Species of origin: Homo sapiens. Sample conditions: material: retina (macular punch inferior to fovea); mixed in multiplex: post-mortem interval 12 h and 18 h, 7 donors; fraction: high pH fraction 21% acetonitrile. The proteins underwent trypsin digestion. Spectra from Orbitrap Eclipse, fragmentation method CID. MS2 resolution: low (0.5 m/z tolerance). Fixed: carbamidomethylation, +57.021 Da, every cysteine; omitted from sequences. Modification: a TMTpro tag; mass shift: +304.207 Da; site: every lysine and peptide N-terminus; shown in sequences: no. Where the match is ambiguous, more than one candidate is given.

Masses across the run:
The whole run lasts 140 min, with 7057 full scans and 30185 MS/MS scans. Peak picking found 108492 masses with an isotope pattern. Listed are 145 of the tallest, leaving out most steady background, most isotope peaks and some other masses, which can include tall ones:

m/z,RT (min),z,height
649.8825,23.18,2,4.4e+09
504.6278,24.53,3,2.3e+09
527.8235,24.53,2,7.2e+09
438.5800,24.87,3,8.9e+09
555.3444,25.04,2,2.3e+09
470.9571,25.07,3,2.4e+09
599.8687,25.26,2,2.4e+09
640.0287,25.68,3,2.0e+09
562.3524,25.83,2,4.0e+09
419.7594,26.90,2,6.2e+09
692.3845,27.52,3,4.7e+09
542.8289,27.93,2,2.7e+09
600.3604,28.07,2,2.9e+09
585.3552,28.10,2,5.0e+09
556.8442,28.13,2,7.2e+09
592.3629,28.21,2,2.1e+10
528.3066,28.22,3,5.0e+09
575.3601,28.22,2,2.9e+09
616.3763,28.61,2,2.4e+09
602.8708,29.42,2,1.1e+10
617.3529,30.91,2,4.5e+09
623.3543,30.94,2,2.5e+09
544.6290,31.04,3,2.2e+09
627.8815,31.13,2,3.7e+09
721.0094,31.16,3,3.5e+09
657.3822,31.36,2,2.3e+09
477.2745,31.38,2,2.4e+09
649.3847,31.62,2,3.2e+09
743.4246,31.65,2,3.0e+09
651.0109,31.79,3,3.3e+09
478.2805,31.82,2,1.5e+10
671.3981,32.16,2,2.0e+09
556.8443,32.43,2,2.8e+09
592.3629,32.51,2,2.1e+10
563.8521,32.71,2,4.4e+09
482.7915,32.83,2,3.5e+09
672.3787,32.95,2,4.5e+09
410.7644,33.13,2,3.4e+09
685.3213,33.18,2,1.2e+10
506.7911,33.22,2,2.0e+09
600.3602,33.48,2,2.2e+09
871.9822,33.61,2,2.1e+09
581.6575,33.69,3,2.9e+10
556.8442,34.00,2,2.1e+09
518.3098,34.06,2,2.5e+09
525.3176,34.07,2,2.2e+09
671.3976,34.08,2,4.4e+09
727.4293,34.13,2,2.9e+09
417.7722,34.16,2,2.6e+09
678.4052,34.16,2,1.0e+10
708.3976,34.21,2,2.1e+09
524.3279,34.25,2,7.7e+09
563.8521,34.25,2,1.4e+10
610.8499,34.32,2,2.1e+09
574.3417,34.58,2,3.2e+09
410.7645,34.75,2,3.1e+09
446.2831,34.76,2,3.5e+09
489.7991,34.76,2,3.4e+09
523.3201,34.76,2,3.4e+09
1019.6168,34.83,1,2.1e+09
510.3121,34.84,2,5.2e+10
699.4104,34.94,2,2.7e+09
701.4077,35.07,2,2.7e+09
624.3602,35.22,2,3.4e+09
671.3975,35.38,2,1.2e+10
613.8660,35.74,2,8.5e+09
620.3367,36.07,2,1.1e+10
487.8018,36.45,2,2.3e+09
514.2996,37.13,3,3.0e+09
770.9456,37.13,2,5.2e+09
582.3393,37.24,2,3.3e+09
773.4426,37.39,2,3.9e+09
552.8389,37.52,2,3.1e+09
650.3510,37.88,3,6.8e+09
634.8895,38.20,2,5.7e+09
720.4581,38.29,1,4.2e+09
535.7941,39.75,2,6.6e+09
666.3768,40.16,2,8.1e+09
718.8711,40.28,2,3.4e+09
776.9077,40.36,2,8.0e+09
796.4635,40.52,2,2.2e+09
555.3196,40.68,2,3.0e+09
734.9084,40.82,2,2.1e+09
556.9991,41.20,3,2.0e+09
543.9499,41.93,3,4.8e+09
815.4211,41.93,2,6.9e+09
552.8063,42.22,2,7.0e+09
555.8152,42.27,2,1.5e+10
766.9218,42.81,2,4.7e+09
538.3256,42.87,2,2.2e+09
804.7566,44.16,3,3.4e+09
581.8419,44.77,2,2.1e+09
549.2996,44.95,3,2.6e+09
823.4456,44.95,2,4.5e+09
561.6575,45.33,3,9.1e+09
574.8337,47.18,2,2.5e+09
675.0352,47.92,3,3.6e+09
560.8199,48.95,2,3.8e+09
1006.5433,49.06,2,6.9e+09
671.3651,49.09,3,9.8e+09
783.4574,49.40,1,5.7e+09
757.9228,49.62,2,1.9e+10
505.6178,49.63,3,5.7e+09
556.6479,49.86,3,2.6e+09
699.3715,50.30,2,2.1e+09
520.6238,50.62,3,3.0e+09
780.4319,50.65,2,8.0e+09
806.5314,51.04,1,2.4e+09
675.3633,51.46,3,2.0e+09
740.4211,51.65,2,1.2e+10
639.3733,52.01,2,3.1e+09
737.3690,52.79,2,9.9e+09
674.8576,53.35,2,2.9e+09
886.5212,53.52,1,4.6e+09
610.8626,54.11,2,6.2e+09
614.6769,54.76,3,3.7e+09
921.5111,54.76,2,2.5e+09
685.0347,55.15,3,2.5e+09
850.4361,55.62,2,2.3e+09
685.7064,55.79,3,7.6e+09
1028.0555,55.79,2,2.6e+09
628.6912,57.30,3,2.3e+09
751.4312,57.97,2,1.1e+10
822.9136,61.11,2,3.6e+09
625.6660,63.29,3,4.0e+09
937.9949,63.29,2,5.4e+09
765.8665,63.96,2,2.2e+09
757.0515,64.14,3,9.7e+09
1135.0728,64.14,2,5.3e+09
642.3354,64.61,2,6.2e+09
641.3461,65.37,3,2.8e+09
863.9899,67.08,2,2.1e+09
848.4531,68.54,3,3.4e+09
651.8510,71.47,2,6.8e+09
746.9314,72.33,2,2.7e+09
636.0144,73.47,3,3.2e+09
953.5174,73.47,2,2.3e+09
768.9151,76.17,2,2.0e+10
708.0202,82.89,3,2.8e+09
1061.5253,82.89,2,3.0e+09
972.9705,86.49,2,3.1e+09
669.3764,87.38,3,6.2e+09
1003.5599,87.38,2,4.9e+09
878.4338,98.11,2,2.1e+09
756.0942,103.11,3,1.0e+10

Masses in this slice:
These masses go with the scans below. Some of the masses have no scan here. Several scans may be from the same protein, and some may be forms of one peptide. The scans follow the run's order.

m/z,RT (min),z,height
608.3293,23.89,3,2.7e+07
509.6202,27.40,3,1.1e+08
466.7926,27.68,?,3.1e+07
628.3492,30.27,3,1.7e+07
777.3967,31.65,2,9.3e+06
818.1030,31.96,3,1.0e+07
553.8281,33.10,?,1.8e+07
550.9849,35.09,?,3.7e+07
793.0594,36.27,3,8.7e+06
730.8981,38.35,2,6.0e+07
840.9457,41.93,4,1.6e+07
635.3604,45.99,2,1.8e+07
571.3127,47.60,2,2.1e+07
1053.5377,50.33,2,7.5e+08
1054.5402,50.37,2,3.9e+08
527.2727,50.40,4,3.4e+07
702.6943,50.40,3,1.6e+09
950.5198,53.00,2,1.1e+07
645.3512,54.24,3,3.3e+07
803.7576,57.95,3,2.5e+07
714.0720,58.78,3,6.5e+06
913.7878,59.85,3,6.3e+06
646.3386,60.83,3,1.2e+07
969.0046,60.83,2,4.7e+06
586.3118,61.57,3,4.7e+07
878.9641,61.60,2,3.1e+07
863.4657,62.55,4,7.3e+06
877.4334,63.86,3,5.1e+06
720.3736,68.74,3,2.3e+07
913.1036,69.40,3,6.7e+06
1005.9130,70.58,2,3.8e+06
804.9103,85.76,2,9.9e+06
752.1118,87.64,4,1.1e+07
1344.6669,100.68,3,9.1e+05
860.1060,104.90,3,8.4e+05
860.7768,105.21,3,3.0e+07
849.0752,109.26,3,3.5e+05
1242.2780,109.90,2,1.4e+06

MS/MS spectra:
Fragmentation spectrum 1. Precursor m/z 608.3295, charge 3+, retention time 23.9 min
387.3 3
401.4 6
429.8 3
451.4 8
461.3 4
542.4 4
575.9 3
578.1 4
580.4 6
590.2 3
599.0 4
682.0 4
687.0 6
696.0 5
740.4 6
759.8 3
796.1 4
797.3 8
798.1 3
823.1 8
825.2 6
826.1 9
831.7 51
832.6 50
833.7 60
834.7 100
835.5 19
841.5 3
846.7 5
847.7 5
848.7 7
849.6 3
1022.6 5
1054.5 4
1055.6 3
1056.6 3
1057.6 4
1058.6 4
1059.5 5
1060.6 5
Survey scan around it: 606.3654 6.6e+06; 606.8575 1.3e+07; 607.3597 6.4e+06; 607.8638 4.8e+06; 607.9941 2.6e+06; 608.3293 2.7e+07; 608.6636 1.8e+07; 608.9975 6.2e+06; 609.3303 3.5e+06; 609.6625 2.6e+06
Top candidate: RPGGEGPQCEK - 90%
Protein: Histone PARylation factor 1 (HPF1, Q9NWY4)
Fragment assignments: 451.4 [y(1)]; 401.4 [b(5)^2]; 580.4 [y(2)]; 687.0 [b(10)^2]; 740.4 [y(3)]; 1022.6 [y(6)]; 542.4 [b(8)^2]; 461.3 [b(1)]; 682.0 [y(10)^2]; 841.5 [b(6)-NH3]; 429.8 [b(6)^2]

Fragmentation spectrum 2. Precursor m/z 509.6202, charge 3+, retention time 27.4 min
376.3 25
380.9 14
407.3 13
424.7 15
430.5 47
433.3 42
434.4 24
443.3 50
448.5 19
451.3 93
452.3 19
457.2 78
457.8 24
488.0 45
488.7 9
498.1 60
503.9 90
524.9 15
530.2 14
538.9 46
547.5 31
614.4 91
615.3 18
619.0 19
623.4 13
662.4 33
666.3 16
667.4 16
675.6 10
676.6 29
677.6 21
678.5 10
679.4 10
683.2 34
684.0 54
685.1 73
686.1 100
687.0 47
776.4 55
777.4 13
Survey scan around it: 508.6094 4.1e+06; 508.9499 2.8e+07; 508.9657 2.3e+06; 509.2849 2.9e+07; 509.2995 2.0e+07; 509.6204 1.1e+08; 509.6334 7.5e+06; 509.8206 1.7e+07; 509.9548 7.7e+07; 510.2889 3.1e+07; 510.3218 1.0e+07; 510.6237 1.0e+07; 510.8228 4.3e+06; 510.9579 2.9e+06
Top candidate: EVENHYK - 99%
Protein: Histone PARylation factor 1 (HPF1, Q9NWY4)
Fragment assignments: 451.3 [y(1)]; 614.4 [y(2)]; 503.9 [precursor-H2O^3]; 457.2 [b(5)^2]; 498.1 [y(5)^2]; 776.4 [b(4)]; 538.9 [b(6)^2]; 433.3 [y(4)^2 or y(1)-H2O]; 662.4 [b(3)]; 547.5 [y(6)^2]; 376.3 [y(3)^2]; 452.3 [y(1) M+1]; 615.3 [y(2) M+1]; 777.4 [b(4) M+1]

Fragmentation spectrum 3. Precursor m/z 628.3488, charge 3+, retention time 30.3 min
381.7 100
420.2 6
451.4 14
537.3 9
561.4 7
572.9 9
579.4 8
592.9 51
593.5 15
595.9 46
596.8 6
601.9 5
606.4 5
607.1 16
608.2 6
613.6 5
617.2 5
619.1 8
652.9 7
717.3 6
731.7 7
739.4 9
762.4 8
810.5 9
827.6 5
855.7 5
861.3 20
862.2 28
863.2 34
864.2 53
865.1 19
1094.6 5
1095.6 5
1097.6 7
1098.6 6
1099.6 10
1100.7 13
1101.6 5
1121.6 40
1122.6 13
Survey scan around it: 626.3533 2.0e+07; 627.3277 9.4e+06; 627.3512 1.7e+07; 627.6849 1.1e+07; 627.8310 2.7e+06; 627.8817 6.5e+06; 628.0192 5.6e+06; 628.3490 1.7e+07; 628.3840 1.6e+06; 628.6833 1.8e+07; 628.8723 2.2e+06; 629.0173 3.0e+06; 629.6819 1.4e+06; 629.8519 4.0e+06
Top candidate: RGEDPTIACQK - 99%
Protein: N(4)-(beta-N-acetylglucosaminyl)-L-asparaginase (AGA, P20933)
Fragment assignments: 381.7 [b(4)^2]; 1121.6 [y(7)]; 451.4 [y(1)]; 1122.6 [y(7) M+1]; 572.9 [b(8)^2]; 810.5 [y(4)]; 739.4 [y(3)]; 537.3 [b(7)^2]; 762.4 [b(4)]; 619.1 [y(8)^2]; 579.4 [y(2)]; 652.9 [b(9)^2]; 717.3 [b(10)^2]

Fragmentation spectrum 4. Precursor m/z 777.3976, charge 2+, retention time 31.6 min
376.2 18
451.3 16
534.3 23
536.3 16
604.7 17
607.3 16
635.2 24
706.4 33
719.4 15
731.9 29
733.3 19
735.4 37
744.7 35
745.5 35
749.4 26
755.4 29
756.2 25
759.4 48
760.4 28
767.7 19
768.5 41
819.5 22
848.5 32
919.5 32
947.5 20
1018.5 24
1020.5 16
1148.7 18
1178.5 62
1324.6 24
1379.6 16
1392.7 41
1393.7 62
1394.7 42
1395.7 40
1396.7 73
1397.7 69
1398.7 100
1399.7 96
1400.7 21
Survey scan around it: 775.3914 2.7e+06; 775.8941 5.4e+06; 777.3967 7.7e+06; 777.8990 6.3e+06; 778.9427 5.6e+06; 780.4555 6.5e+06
Top candidate: ACAQLATGAACR - 99%
Protein: Protein deacetylase HDAC6 (HDAC6, Q9UBN7)
Fragment assignments: 1178.5 [y(11)]; 768.5 [precursor-H2O^2]; 735.4 [b(4)]; 706.4 [y(7)]; 848.5 [b(5)]; 919.5 [b(6)]; 635.2 [y(6)]; 1018.5 [y(10)]; 534.3 [y(5)]; 819.5 [y(8)]; 947.5 [y(9)]; 1148.7 [b(9)]; 376.2 [b(1)]; 536.3 [b(2)]; 1020.5 [b(7)]; 1379.6 [b(11)]; 607.3 [b(3)]

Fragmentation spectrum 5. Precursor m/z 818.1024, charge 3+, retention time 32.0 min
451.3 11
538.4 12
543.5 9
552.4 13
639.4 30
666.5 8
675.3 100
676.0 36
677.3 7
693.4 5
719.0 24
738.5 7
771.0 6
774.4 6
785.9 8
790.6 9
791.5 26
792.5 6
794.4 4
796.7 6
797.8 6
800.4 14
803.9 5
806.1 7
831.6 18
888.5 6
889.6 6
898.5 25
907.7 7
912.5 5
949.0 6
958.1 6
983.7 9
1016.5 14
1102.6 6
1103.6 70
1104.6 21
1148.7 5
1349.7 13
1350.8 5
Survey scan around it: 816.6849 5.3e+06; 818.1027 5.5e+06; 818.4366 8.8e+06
Top candidate: SR[+0.9840]QNPQSPPQDSSVTSK - 85%; else SRQN[+0.9840]PQSPPQDSSVTSK - 10%
The site of the modification is ambiguous.
Protein: Protein deacetylase HDAC6 (HDAC6, Q9UBN7)
Fragment assignments under the best match: 675.3 [y(10)^2]; 1103.6 [b(7)]; 639.4 [y(3)]; 791.5 [b(4)]; 898.5 [b(14)-H2O^2]; 719.0 [y(11)^2]; 1104.6 [b(7) M+1]; 831.6 [y(13)^2]; 1016.5 [b(6)]; 1349.7 [y(10)]; 552.4 [b(7)^2]; 538.4 [y(2)]; 451.3 [y(1)]; 666.5 [y(10)-H2O^2]; 677.3 [b(3)]; 738.5 [y(4)]; 907.7 [b(14)^2]; 792.5 [b(4) M+1]; 949.0 [b(15)-H2O^2]; 958.1 [b(15)^2]; 771.0 [b(11)^2]; 888.5 [b(5)]; 912.5 [y(6)]; 1350.8 [y(10) M+1]

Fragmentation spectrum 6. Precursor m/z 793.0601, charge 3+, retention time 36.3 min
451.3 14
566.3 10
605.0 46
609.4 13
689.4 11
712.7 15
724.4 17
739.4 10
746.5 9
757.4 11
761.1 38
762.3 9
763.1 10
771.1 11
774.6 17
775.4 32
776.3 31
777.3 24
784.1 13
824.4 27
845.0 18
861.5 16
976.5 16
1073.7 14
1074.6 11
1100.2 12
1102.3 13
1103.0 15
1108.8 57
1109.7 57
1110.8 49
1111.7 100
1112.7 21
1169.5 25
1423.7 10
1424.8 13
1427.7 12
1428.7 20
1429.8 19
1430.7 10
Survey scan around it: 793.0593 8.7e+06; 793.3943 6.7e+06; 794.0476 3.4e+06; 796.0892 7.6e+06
Top candidate: SMSVDETDKSPCEAGR - 90%
Protein: Cordon-bleu protein-like 1 (COBLL1, Q53SF7)
Fragment assignments: 605.0 [y(8)^2]; 824.4 [b(5)]; 1169.5 [b(8)]; 845.0 [b(10)^2]; 712.7 [y(10)^2]; 1073.7 [b(14)^2]; 1102.3 [b(15)^2]; 1424.8 [y(10)]; 689.4 [y(6)]

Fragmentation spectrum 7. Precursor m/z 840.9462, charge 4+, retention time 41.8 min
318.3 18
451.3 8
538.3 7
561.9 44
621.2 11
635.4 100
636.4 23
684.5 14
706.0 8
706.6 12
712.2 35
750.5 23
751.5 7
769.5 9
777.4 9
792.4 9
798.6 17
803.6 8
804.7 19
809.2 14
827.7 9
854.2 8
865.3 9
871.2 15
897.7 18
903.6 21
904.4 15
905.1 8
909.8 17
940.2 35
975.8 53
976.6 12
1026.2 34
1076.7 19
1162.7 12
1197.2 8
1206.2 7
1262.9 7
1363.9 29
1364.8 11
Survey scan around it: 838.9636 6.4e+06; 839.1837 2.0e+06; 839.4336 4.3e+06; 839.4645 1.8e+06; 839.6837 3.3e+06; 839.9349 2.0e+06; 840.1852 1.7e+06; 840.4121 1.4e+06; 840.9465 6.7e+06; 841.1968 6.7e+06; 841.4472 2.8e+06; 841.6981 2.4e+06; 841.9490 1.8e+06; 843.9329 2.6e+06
Top candidate: QQEKPEGAETTAATTN[+0.9840]GSLSDPSK - 85%
Protein: LIM and cysteine-rich domains protein 1 (LMCD1, Q9NZU5)
Fragment assignments: 635.4 [y(3)]; 975.8 [b(13)^2]; 561.9 [b(4)^2]; 940.2 [b(12)^2]; 1026.2 [b(14)^2]; 1363.9 [b(21)^2]; 750.5 [y(4)]; 636.4 [y(3) M+1]; 1076.7 [b(15)^2]; 318.3 [y(3)^2]; 1162.7 [b(17)^2]; 706.6 [y(11)^2]; 777.4 [y(13)^2]; 827.7 [y(14)^2]; 803.6 [b(9)^2]; 854.2 [b(10)^2]; 1197.2 [b(18)-H2O^2]; 451.3 [y(1)]; 751.5 [y(4) M+1]; 1206.2 [b(18)^2]; 1262.9 [b(19)^2]; 538.3 [y(2)]

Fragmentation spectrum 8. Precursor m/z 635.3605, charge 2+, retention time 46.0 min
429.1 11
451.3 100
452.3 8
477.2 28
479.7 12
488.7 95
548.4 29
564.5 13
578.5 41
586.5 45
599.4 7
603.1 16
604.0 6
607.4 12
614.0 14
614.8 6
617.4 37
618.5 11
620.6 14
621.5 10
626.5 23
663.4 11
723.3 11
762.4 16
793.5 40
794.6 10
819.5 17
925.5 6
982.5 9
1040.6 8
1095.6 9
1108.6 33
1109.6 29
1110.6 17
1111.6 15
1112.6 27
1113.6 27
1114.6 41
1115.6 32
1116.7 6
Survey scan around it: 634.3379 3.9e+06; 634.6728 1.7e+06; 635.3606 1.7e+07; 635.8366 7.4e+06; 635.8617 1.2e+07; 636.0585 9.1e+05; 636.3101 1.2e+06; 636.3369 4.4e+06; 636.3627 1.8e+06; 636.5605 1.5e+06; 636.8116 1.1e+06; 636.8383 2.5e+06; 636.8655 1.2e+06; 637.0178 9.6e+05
Top candidate: GDSVVYGLR - 90%
Protein: Osteopontin (SPP1, P10451)
Fragment assignments: 793.5 [y(7)]; 477.2 [b(2)]; 626.5 [precursor-H2O^2]; 762.4 [b(5)]; 607.4 [y(5)]; 663.4 [b(4)]; 794.6 [y(7) M+1]; 982.5 [b(7)]; 1095.6 [b(8)]; 925.5 [b(6)]

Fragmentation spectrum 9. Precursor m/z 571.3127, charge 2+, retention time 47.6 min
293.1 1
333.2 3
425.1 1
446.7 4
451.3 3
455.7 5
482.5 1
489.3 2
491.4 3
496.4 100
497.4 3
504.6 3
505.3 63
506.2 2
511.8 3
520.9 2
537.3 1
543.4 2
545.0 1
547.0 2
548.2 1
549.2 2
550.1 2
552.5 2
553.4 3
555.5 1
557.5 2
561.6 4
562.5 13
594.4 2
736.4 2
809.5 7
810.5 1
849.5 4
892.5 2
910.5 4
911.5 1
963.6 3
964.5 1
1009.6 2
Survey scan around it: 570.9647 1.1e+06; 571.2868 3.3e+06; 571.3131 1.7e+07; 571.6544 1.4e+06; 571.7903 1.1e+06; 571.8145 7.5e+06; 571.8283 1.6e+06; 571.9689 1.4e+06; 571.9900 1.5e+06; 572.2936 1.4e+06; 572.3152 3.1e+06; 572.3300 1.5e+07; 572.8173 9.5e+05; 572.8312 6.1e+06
Top candidate: AAGTGFTVN - 85%
Protein: Protein deacetylase HDAC6 (HDAC6, Q9UBN7)
Fragment assignments: 562.5 [precursor-H2O^2]; 809.5 [b(6)]; 910.5 [b(7)]; 333.2 [y(3)]; 1009.6 [b(8)]; 911.5 [b(7) M+1]; 810.5 [b(6) M+1]

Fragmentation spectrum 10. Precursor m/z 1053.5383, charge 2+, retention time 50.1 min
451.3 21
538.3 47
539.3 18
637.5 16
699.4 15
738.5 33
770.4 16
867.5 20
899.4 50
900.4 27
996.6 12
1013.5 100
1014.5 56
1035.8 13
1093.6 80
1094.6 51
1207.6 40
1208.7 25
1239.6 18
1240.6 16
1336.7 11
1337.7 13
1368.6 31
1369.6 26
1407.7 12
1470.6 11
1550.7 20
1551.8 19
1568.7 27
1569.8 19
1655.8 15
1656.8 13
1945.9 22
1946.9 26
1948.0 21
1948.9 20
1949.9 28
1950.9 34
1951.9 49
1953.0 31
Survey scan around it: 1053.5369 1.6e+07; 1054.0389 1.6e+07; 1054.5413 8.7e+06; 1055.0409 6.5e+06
Top candidate: SFCAENPEETVSK - 99%
Protein: Arrestin-C (ARR3, P36575)
Fragment assignments: 1013.5 [b(6)]; 1093.6 [y(7)]; 1014.5 [b(6) M+1]; 1094.6 [y(7) M+1]; 899.4 [b(5)]; 538.3 [y(2)]; 1207.6 [y(8)]; 738.5 [y(4)]; 1368.6 [b(9)]; 1568.7 [b(11)]; 900.4 [b(5) M+1]; 1369.6 [b(9) M+1]; 1208.7 [y(8) M+1]; 451.3 [y(1)]; 867.5 [y(5)]; 1550.7 [b(11)-H2O or y(11)-NH3]; 1569.8 [b(11) M+1]; 1239.6 [b(8)]; 539.3 [b(2)]; 770.4 [b(4)]; 637.5 [y(3)]; 1240.6 [b(8) M+1]; 1655.8 [b(12)]; 699.4 [b(3)]; 1656.8 [b(12) M+1]; 996.6 [y(6)]; 1407.7 [y(10)]; 1336.7 [y(9)]

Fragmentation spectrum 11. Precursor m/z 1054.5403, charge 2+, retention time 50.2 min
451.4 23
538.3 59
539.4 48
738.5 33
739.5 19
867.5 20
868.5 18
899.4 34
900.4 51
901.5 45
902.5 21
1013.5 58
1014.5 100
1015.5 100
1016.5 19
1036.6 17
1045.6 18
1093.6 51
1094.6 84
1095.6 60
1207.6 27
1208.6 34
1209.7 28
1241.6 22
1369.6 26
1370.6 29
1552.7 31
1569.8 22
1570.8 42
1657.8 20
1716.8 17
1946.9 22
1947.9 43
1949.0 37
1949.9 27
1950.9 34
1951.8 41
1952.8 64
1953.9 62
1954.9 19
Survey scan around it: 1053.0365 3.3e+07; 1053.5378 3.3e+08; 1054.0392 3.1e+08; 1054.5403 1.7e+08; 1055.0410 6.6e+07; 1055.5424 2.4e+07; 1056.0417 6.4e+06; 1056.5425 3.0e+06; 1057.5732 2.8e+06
Top candidate: SFCAENPEETVSK via the M+2 peak - 60%; else SFCAEN[+0.9840]PEETVSK via the M+1 peak - 40%
The 1 Da shift has two readings: isotope or deamidation.
Protein: Arrestin-C (ARR3, P36575)
Fragment assignments under the best match: 538.3 [y(2)]; 1013.5 [b(6)]; 1093.6 [y(7)]; 899.4 [b(5)]; 738.5 [y(4)]; 1207.6 [y(8)]; 451.4 [y(1)]; 867.5 [y(5)]; 739.5 [y(4) M+1]

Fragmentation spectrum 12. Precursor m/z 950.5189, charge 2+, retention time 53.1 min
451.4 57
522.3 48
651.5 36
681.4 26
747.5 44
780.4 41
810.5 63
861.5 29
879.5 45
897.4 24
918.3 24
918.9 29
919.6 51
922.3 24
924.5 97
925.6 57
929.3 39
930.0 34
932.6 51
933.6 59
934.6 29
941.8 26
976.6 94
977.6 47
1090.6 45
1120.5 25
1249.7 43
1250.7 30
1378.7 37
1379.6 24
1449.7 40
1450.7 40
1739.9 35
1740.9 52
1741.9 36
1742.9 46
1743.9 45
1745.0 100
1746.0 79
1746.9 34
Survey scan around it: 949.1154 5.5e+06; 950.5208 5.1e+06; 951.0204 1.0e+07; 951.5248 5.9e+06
Top candidate: TQFENPVEEAK - 99%
Protein: Membrane-associated guanylate kinase, WW and PDZ domain-containing protein 3 (MAGI3, Q5TCQ9)
Fragment assignments: 924.5 [b(5)]; 976.6 [y(6)]; 810.5 [b(4)]; 451.4 [y(1)]; 925.6 [b(5) M+1]; 522.3 [y(2)]; 977.6 [y(6) M+1]; 1090.6 [y(7)]; 879.5 [y(5)]; 1249.7 [b(8)]; 780.4 [y(4)]; 1449.7 [b(10)]; 1450.7 [b(10) M+1]; 1378.7 [b(9)]; 651.5 [y(3)]; 1250.7 [b(8) M+1]; 861.5 [y(5)-H2O]; 681.4 [b(3)]; 941.8 [precursor-H2O^2]; 1120.5 [b(7)]; 1379.6 [b(9) M+1]

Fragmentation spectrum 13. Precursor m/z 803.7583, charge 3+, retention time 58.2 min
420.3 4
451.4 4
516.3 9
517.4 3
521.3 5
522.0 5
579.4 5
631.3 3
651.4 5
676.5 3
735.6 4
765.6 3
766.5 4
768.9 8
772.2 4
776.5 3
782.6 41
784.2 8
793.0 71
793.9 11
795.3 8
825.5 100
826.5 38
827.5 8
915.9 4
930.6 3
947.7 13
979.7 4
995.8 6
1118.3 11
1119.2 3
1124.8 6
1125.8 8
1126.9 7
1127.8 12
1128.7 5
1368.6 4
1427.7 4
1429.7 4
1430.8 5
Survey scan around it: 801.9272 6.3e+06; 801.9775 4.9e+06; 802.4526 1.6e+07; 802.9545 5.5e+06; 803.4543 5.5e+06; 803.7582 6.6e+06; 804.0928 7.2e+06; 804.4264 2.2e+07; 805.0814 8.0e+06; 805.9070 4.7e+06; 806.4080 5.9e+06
Top candidate: DGENVSMKDPPDLLDR - 90%
Protein: Spermatid perinuclear RNA-binding protein (STRBP, Q96SI9)
Fragment assignments: 825.5 [y(7)]; 793.0 [b(9)^2]; 826.5 [y(7) M+1]; 947.7 [b(12)^2]; 1118.3 [b(15)^2]; 516.3 [y(4)]; 420.3 [b(1)]; 735.6 [b(8)^2]; 517.4 [y(4) M+1]; 631.3 [y(5)]

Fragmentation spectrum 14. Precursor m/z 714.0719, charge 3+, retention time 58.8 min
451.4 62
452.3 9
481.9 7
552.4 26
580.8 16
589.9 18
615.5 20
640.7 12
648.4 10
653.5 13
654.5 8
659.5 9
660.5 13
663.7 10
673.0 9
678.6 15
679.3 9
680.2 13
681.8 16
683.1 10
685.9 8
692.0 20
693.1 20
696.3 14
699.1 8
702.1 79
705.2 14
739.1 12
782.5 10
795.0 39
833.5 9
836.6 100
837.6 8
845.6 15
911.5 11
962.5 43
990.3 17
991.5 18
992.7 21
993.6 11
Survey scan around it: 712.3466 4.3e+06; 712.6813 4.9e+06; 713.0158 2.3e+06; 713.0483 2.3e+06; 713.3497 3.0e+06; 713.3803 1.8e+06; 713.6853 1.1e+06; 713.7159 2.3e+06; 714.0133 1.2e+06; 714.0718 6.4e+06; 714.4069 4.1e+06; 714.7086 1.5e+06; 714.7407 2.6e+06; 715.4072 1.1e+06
Top candidate: SSQLLEPAVEETTK - 99%
Protein: Protein ELYS (AHCTF1, Q8WYP5)
Fragment assignments: 836.6 [b(13)-H2O^2]; 702.1 [y(10)-H2O^2]; 451.4 [y(1)]; 962.5 [b(6)]; 795.0 [b(12)^2]; 552.4 [y(2)]; 615.5 [b(9)^2]; 589.9 [y(8)^2]; 845.6 [b(13)^2]; 653.5 [y(3)]; 680.2 [b(10)^2]; 911.5 [y(5)]; 782.5 [y(4)]; 833.5 [b(5)]; 452.3 [y(1) M+1]; 481.9 [b(6)^2]

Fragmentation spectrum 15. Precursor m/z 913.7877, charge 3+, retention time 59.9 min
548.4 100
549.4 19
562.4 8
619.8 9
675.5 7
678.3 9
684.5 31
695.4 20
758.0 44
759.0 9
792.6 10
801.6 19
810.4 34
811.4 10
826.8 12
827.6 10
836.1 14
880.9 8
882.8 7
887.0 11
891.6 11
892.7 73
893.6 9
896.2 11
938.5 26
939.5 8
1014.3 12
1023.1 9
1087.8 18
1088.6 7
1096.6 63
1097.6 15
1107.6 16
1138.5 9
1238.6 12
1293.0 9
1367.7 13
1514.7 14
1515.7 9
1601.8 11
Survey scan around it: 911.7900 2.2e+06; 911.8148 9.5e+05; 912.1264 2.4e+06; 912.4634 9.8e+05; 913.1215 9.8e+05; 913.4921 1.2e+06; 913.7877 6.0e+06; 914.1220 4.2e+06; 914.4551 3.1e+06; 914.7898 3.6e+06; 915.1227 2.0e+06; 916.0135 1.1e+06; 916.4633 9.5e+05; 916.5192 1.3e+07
Top candidate: SVASNQSEMEFSSLQDM[+15.9949]PK - 99%
Protein: Cell cycle and apoptosis regulator protein 2 (CCAR2, Q8N163)
Fragment assignments: 548.4 [y(2)]; 892.7 [b(14)-H2O^2]; 1096.6 [b(17)^2]; 758.0 [b(11)^2]; 810.4 [y(4)]; 684.5 [b(10)^2]; 938.5 [y(5)]; 695.4 [y(3)]; 549.4 [y(2) M+1]; 801.6 [b(12)^2]; 1107.6 [b(8)]; 836.1 [b(13)-H2O^2]; 1514.7 [b(11)]; 1367.7 [b(10)]; 1014.3 [b(16)-H2O^2]; 1238.6 [b(9)]; 891.6 [b(6)]; 1601.8 [b(12)]; 811.4 [y(4) M+1]; 1023.1 [b(16)^2]; 1138.5 [y(7)]; 1515.7 [b(11) M+1]; 619.8 [b(9)^2]; 939.5 [y(5) M+1]; 562.4 [b(3)]; 675.5 [b(10)-H2O^2]

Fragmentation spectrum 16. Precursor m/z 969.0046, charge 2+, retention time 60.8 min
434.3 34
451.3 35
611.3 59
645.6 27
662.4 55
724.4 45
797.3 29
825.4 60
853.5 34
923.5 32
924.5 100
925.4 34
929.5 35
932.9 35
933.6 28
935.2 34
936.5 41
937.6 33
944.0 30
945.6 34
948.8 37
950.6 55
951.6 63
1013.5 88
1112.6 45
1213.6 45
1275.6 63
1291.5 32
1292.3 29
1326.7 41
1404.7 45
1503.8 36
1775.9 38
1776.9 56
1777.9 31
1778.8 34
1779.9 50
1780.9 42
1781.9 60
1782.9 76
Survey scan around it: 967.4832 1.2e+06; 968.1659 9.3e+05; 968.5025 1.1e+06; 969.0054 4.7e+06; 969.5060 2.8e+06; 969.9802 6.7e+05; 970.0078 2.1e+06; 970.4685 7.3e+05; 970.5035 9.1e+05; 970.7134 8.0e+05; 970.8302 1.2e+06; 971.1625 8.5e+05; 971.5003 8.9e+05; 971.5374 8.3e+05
Top candidate: EVEYVCELCK - 99%
Protein: LIM and cysteine-rich domains protein 1 (LMCD1, Q9NZU5)
Fragment assignments: 924.5 [b(5)]; 1013.5 [y(5)]; 1275.6 [y(7)]; 825.4 [b(4)]; 611.3 [y(2)]; 662.4 [b(3)]; 1213.6 [b(7)]; 1404.7 [y(8)]; 724.4 [y(3)]; 1112.6 [y(6)]; 1326.7 [b(8)]; 1503.8 [y(9)]; 451.3 [y(1)]; 853.5 [y(4)]; 434.3 [b(1)]; 925.4 [b(5) M+1]; 797.3 [a(4)]

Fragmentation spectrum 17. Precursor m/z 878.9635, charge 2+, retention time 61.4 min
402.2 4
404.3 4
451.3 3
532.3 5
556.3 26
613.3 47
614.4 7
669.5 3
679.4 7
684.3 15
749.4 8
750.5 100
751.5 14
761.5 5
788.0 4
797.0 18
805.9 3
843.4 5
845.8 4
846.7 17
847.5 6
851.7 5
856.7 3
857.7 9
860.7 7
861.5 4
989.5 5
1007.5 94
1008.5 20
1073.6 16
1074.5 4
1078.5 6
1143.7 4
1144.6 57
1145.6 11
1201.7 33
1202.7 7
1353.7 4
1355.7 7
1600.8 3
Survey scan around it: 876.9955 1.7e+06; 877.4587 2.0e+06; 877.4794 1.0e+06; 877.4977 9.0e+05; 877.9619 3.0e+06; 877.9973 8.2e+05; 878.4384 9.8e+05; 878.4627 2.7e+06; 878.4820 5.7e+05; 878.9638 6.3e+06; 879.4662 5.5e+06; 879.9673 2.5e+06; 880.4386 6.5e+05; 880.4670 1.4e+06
Top candidate: VQFAPPEAGPGPSAQ - 99%
Protein: Arrestin-C (ARR3, P36575)
Fragment assignments: 750.5 [b(4)]; 1007.5 [y(11)]; 1144.6 [b(8)]; 613.3 [y(7)]; 1201.7 [b(9)]; 556.3 [y(6)]; 1008.5 [y(11) M+1]; 1073.6 [b(7)]; 684.3 [y(8)]; 751.5 [b(4) M+1]; 1145.6 [b(8) M+1]; 1355.7 [b(11)]; 679.4 [b(3)]; 614.4 [y(7) M+1]; 1202.7 [b(9) M+1]; 1078.5 [y(12)]; 847.5 [b(5)]; 989.5 [y(11)-H2O]; 532.3 [b(2)]; 1353.7 [y(14)]; 1074.5 [b(7) M+1]; 404.3 [b(1)]; 402.2 [y(4)]

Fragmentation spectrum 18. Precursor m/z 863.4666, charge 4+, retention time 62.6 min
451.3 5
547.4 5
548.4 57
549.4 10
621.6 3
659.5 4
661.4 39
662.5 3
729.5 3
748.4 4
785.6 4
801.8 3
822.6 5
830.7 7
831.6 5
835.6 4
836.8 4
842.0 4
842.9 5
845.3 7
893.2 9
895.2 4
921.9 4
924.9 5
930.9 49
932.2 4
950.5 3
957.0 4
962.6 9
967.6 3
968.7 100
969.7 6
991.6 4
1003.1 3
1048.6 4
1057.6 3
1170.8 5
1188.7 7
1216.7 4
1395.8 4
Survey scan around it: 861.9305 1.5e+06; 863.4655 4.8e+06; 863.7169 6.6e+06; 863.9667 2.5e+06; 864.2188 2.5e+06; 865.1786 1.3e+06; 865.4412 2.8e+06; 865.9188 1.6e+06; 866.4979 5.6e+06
Top candidate: DEAQNEGPATESEAPLKEDGLLPK - 99%
Protein: Cell cycle and apoptosis regulator protein 2 (CCAR2, Q8N163)
Fragment assignments: 548.4 [y(2)]; 661.4 [y(3)]; 962.6 [y(22)-H2O^3 or y(22)-NH3^3]; 845.3 [b(5)-NH3]; 451.3 [y(1)]; 748.4 [b(4)]; 1216.7 [b(9)]; 1048.6 [b(7)]; 1395.8 [b(21)^2]; 895.2 [y(11)^2]; 991.6 [b(6)]; 1003.1 [y(13)^2]; 1057.6 [y(7)-H2O]; 662.5 [y(3) M+1]

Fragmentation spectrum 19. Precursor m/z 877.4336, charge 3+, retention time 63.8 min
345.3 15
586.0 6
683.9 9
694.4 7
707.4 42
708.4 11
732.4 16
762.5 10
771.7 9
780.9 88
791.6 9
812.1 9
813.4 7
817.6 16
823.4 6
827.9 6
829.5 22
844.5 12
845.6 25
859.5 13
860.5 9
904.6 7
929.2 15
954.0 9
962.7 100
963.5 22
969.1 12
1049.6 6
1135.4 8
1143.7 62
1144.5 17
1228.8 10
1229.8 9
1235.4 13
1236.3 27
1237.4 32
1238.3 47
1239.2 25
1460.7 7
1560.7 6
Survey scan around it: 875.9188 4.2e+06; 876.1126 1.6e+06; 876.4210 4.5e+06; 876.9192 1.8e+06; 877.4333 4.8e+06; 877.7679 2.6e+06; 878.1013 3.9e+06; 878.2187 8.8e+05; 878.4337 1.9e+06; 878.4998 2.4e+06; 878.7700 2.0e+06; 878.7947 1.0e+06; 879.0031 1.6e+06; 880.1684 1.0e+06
Top candidate: GVMDSGYRPNLSPEEAYDLGR - 90%
Protein: Proteasome subunit beta type-8 (PSMB8, P28062)
Fragment assignments: 962.7 [y(17)^2]; 1143.7 [b(18)^2]; 707.4 [b(4)]; 345.3 [y(3)]; 969.1 [b(15)^2]; 708.4 [b(4) M+1]; 1228.8 [b(20)^2]; 791.6 [b(12)^2]; 1460.7 [y(13)]; 694.4 [y(6)]; 904.6 [b(14)^2]; 586.0 [b(8)^2]; 823.4 [y(7)]; 1049.6 [y(9)]

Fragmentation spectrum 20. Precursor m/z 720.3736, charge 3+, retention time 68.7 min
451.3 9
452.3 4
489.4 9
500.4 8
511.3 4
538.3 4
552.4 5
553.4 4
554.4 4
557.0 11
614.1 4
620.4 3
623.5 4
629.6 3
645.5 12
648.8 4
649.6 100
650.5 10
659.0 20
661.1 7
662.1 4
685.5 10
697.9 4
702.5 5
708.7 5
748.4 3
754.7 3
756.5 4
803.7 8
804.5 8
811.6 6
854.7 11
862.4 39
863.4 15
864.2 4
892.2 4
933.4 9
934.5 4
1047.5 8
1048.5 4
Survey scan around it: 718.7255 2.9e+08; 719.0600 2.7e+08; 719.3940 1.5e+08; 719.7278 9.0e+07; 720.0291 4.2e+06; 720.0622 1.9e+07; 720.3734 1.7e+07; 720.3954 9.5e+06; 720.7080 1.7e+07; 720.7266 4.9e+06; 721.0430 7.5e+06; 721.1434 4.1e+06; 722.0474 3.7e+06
Top candidate: AIPVAQDLNAPSDWDSR - 90%
Protein: Osteopontin (SPP1, P10451)
Fragment assignments: 649.6 [b(10)^2]; 862.4 [y(7)]; 863.4 [y(7) M+1]; 557.0 [b(8)^2]; 685.5 [b(4)]; 489.4 [b(2)]; 933.4 [y(8)]; 1047.5 [y(9)]; 702.5 [y(12)^2]; 756.5 [b(5)]; 934.5 [y(8) M+1]; 1048.5 [y(9) M+1]; 697.9 [b(11)^2]

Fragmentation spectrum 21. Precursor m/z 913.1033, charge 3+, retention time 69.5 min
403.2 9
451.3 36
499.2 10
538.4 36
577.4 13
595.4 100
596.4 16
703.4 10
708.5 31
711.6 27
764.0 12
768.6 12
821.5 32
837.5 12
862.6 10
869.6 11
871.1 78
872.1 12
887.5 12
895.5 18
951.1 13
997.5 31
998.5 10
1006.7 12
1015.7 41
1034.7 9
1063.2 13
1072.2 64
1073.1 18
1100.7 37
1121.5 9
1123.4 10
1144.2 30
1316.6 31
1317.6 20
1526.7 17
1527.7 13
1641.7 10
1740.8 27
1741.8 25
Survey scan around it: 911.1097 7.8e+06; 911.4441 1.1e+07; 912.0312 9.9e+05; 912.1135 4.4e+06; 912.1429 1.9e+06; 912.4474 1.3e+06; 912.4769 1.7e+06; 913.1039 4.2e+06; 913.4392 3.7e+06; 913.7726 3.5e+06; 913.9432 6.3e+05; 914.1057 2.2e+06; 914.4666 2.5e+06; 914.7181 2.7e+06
Top candidate: STN[+0.9840]CFGDNDPIDVCEIGSK - 50%; else STNCFGDN[+0.9840]DPIDVCEIGSK - 45%
The site of the modification is ambiguous.
Protein: Inorganic pyrophosphatase 2, mitochondrial (PPA2, Q9H2U2)
Fragment assignments under the best match: 595.4 [y(3)]; 871.1 [b(13)^2]; 1072.2 [b(16)^2]; 1015.7 [b(15)^2]; 1100.7 [b(17)^2]; 451.3 [y(1)]; 538.4 [y(2)]; 821.5 [b(12)^2]; 997.5 [y(6)]; 1316.6 [b(9)]; 708.5 [y(4)]; 1144.2 [b(18)^2]; 711.6 [y(10)^2]; 1740.8 [b(13)]; 1741.8 [b(13) M+1]; 1317.6 [b(9) M+1]; 1526.7 [b(11)]; 596.4 [y(3) M+1]; 1063.2 [b(16)-H2O^2]; 951.1 [b(14)^2]; 1527.7 [b(11) M+1]; 577.4 [y(3)-H2O]; 887.5 [a(5)]; 764.0 [b(11)^2]; 837.5 [y(5)]; 499.2 [y(6)^2]; 1123.4 [y(17)^2]; 998.5 [y(6) M+1]; 1641.7 [b(12)]

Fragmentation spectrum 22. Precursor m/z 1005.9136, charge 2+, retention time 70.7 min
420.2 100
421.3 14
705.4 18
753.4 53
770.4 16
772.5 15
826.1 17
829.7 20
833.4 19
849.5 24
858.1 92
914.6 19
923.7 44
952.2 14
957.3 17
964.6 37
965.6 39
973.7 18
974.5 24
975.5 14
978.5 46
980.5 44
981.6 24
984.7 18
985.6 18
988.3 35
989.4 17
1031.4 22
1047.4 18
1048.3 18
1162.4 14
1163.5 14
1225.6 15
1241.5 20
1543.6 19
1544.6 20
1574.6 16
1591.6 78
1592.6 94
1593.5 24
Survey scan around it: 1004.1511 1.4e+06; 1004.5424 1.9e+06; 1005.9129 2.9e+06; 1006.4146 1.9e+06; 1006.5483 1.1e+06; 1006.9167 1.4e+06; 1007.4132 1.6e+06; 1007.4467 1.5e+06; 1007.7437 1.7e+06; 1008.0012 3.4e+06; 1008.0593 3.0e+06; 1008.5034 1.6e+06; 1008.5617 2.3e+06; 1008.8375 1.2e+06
Top candidate: DPGM[+15.9949]GAMGGM[+15.9949]GGGMGGGMF - 45%; else DPGMGAM[+15.9949]GGM[+15.9949]GGGMGGGMF - 40%
The site of the modification is ambiguous.
Protein: 60 kDa heat shock protein, mitochondrial (HSPD1, P10809)
Fragment assignments under the best match: 420.2 [b(1)]; 1592.6 [y(18) M+1]; 1591.6 [y(18)]; 980.5 [b(7)]; 849.5 [b(6)]; 974.5 [y(11)]; 981.6 [b(7) M+1]; 1031.4 [y(12)]; 1241.5 [b(10)]; 1544.6 [b(14) M+1]; 1543.6 [b(14)]; 770.4 [y(9)]; 975.5 [y(11) M+1]; 1162.4 [y(13)]; 421.3 [b(1) M+1]

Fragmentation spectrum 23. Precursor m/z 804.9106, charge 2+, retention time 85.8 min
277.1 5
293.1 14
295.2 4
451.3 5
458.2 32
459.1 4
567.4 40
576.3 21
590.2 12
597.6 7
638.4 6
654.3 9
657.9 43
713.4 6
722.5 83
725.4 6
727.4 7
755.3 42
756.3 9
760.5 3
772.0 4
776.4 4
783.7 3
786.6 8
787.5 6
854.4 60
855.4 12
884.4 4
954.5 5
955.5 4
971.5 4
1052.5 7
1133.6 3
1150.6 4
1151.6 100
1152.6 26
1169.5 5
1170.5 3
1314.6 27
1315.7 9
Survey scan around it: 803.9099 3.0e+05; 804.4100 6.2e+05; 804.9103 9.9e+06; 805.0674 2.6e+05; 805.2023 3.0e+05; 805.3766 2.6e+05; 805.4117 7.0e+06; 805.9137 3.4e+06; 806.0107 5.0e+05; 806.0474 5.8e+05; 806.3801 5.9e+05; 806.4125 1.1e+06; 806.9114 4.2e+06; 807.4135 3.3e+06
Top candidate: LGYSEPTVYEF - 99%
Protein: Neural cell adhesion molecule 2 (NCAM2, O15394)
Fragment assignments: 1151.6 [b(8)]; 854.4 [b(5)]; 755.3 [y(6)]; 458.2 [y(3)]; 1314.6 [b(9)]; 1152.6 [b(8) M+1]; 855.4 [b(5) M+1]; 756.3 [y(6) M+1]; 1315.7 [b(9) M+1]; 1052.5 [b(7)]; 638.4 [b(3)]; 725.4 [b(4)]; 277.1 [y(2)-H2O]; 971.5 [y(8)]; 459.1 [y(3) M+1]; 295.2 [y(2)]; 884.4 [y(7)]; 1133.6 [b(8)-H2O]

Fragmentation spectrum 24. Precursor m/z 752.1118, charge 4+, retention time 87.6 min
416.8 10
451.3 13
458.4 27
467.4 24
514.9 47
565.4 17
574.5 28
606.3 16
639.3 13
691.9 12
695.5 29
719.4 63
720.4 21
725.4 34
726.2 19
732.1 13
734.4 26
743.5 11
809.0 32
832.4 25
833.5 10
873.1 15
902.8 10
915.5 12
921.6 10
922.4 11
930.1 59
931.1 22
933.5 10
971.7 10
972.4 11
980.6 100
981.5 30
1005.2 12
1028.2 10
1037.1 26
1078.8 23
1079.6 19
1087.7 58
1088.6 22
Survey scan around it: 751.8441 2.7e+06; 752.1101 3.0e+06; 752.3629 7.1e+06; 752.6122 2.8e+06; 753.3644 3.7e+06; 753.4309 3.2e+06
Top candidate: EGDIITLTNQIDENWYEGM[+15.9949]LHGH - 90%
Protein: Endophilin-A1 (SH3GL2, Q99962)
Fragment assignments: 980.6 [y(16)^2]; 719.4 [b(4)]; 930.1 [y(15)^2]; 1087.7 [y(18)^2]; 725.4 [y(18)^3]; 809.0 [y(13)^2]; 1037.1 [y(17)^2]; 832.4 [b(5)]; 720.4 [b(4) M+1]; 606.3 [b(3)]; 873.1 [y(14)^2]; 691.9 [y(17)^3]; 915.5 [b(6)-H2O]; 933.5 [b(6)]; 833.5 [b(5) M+1]

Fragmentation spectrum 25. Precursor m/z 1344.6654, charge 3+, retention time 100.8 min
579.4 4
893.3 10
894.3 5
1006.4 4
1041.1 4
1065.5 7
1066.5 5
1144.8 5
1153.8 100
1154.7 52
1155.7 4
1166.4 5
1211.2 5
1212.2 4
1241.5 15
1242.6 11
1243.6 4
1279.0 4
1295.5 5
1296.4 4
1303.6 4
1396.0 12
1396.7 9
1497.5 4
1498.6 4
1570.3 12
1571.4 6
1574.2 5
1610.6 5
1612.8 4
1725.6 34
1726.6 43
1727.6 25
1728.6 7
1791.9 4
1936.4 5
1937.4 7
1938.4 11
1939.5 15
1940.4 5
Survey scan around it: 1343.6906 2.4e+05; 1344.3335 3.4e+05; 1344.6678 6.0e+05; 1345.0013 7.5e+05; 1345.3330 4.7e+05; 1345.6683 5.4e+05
Top candidate: GEASEDLCEMALDPELLLLRDDGEEEFAGAK via the M+1 peak - 90%
Protein: Cell cycle and apoptosis regulator protein 2 (CCAR2, Q8N163)
Fragment assignments: 1153.8 [y(18)^2]; 1726.6 [b(28)^2]; 1725.6 [b(13)]; 1241.5 [y(9)]; 1396.0 [b(22)^2]; 1242.6 [y(9) M+1]; 893.3 [b(6)]; 894.3 [b(6) M+1]; 1166.4 [b(8)]; 1610.6 [b(12)]; 1211.2 [y(19)^2]; 1295.5 [b(9)]; 1006.4 [b(7)]; 1497.5 [b(11)]; 1296.4 [b(9) M+1]; 1498.6 [b(11) M+1]; 1303.6 [y(21)^2]; 579.4 [y(3)]

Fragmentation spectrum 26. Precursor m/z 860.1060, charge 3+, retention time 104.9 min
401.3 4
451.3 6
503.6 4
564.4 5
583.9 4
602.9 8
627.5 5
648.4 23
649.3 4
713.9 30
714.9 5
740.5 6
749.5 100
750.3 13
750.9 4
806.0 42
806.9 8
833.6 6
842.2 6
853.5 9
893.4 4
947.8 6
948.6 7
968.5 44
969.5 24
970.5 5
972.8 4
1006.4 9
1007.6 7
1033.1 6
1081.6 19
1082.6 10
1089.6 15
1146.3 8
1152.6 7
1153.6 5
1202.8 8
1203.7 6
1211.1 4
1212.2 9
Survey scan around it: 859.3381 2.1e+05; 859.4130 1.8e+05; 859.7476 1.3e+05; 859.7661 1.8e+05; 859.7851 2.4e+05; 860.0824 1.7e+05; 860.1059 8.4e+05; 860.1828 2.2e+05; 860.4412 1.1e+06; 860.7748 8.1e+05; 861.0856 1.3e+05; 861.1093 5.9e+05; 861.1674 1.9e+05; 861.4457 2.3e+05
Top candidate: GEASEDLCEMALDPELLLLR - 90%
Protein: Cell cycle and apoptosis regulator protein 2 (CCAR2, Q8N163)
Fragment assignments: 749.5 [b(11)^2]; 968.5 [y(8)]; 806.0 [b(12)^2]; 713.9 [b(10)^2]; 969.5 [y(8) M+1]; 648.4 [b(9)^2]; 1081.6 [y(9)]; 1089.6 [b(17)^2]; 1082.6 [y(9) M+1]; 853.5 [y(7)]; 1006.4 [b(7)]; 1146.3 [b(18)^2]; 1202.8 [b(19)^2]; 1152.6 [y(10)]; 1007.6 [b(7) M+1]; 1033.1 [b(16)^2]; 627.5 [y(5)]; 1153.6 [y(10) M+1]; 401.3 [y(3)]; 893.4 [b(6)]; 649.3 [b(4)]

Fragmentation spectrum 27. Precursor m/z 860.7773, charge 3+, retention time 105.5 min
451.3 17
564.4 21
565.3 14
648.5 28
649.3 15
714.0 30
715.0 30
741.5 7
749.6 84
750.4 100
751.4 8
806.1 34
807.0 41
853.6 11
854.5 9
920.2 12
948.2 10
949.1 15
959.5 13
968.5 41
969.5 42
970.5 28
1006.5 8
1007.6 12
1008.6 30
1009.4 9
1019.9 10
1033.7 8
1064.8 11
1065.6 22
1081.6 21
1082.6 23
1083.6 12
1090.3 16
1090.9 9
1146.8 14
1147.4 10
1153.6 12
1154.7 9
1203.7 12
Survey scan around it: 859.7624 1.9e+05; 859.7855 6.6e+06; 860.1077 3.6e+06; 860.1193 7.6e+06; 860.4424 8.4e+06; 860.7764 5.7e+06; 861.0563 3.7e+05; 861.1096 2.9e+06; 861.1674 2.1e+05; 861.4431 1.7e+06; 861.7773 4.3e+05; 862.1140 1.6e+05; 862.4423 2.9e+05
Top candidate: GEASEDLCEMALDPELLLLR via the M+2 peak - 90%
Protein: Cell cycle and apoptosis regulator protein 2 (CCAR2, Q8N163)
Fragment assignments: 749.6 [b(11)^2]; 968.5 [y(8)]; 806.1 [b(12)^2]; 1008.6 [y(17)^2]; 714.0 [b(10)^2]; 1081.6 [y(9)]; 853.6 [y(7)]; 1006.5 [b(7)]

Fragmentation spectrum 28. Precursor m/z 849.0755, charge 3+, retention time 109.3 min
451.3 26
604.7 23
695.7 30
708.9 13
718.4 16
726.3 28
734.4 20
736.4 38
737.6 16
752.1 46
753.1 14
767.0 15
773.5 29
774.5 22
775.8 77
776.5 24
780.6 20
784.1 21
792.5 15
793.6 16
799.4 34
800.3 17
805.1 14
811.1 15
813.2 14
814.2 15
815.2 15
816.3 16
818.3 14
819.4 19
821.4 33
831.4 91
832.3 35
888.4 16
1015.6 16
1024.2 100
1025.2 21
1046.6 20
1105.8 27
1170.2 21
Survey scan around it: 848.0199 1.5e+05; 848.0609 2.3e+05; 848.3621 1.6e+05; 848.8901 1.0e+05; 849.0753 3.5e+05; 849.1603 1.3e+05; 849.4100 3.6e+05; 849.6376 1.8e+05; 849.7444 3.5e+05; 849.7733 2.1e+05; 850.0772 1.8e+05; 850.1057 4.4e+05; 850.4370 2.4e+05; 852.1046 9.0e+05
Top candidate: EGDIITLTNQIDENWYEGM - 60%
Protein: Endophilin-A1 (SH3GL2, Q99962) (or a close relative), if the peptide is right
Fragment assignments: 1024.2 [b(15)^2]; 752.1 [b(11)^2]; 799.4 [y(6)]; 695.7 [b(10)^2]; 1105.8 [b(16)^2]; 1170.2 [b(17)^2]; 1046.6 [b(7)]; 800.3 [y(6) M+1]

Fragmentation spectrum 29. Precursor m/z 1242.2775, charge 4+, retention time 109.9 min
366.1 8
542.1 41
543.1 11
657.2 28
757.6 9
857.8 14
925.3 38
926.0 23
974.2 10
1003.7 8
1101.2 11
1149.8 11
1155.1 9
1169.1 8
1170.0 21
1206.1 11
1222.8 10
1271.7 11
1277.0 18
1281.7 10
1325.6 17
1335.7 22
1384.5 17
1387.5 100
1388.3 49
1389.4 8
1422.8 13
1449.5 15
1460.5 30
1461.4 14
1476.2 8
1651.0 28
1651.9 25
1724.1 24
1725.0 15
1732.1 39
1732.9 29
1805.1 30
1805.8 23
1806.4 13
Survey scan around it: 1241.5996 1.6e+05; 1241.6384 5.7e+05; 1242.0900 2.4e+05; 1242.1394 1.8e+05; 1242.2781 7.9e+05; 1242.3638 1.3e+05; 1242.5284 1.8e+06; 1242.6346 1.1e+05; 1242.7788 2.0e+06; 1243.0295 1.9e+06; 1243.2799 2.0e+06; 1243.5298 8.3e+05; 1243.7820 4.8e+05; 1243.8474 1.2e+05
Top candidate: no peptide assigned

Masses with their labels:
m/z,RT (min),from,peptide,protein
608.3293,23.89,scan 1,RPGGEGPQCEK,HPF1
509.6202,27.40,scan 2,EVENHYK,HPF1
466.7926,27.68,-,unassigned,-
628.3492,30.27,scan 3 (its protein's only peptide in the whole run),RGEDPTIACQK,AGA (rests on one peptide)
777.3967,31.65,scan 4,ACAQLATGAACR,HDAC6
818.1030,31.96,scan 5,SR[+0.9840]QNPQSPPQDSSVTSK (site uncertain),HDAC6
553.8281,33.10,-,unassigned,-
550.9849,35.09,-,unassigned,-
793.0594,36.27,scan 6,SMSVDETDKSPCEAGR,COBLL1
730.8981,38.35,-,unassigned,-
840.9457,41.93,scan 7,QQEKPEGAETTAATTN[+0.9840]GSLSDPSK,LMCD1
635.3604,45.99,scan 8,GDSVVYGLR,SPP1
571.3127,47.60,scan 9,AAGTGFTVN,HDAC6
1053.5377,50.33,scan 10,SFCAENPEETVSK,ARR3
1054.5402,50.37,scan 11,SFCAENPEETVSK via the M+2 peak (uncertain),ARR3
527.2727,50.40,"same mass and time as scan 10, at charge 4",SFCAENPEETVSK,ARR3
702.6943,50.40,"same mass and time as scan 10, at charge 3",SFCAENPEETVSK,ARR3
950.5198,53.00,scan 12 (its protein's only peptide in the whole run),TQFENPVEEAK,MAGI3 (rests on one peptide)
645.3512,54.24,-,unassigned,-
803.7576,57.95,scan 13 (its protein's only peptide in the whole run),DGENVSMKDPPDLLDR,STRBP (rests on one peptide)
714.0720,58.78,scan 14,SSQLLEPAVEETTK,AHCTF1
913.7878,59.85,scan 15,SVASNQSEMEFSSLQDM[+15.9949]PK,CCAR2
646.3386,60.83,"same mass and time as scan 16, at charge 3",EVEYVCELCK,LMCD1
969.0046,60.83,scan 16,EVEYVCELCK,LMCD1
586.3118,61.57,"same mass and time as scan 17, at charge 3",VQFAPPEAGPGPSAQ,ARR3
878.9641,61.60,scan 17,VQFAPPEAGPGPSAQ,ARR3
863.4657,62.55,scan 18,DEAQNEGPATESEAPLKEDGLLPK,CCAR2
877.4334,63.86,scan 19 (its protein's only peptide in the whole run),GVMDSGYRPNLSPEEAYDLGR,PSMB8 (rests on one peptide)
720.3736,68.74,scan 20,AIPVAQDLNAPSDWDSR,SPP1
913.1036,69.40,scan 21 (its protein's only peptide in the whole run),STN[+0.9840]CFGDNDPIDVCEIGSK (site uncertain),PPA2 (rests on one peptide)
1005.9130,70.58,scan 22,DPGM[+15.9949]GAMGGM[+15.9949]GGGMGGGMF (site uncertain),HSPD1
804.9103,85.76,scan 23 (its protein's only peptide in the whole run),LGYSEPTVYEF,NCAM2 (rests on one peptide)
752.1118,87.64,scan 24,EGDIITLTNQIDENWYEGM[+15.9949]LHGH,SH3GL2
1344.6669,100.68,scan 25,GEASEDLCEMALDPELLLLRDDGEEEFAGAK via the M+1 peak,CCAR2
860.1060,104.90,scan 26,GEASEDLCEMALDPELLLLR,CCAR2
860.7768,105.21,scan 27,GEASEDLCEMALDPELLLLR via the M+2 peak,CCAR2
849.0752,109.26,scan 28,EGDIITLTNQIDENWYEGM (uncertain),"SH3GL2 (or a close relative), if the peptide is right"
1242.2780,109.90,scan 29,unassigned,-

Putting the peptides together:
- Scans 1 and 2: 2 peptides of Histone PARylation factor 1 (HPF1, Q9NWY4). These scans cover residues 9-19 and 40-46 of its 346 residues.
- Scans 4, 5 and 9: 3 peptides of Protein deacetylase HDAC6 (HDAC6, Q9UBN7). These scans cover residues 16-32, 577-588 and 694-702 of its 1215 residues.
- Scans 7 and 16: 2 peptides of LIM and cysteine-rich domains protein 1 (LMCD1, Q9NZU5). These scans cover residues 214-247 of its 365 residues.
- Scans 8 and 20: 2 peptides of Osteopontin (SPP1, P10451). These scans cover residues 160-168 and 204-220 of its 314 residues.
- Scans 10, 11 and 17: 2 peptides of Arrestin-C (ARR3, P36575). These scans cover residues 145-157 and 168-182 of its 388 residues.
- Scans 15, 18, 25, 26 and 27: 4 peptides of Cell cycle and apoptosis regulator protein 2 (CCAR2, Q8N163). These scans cover residues 600-623, 637-667 and 675-693 of its 923 residues.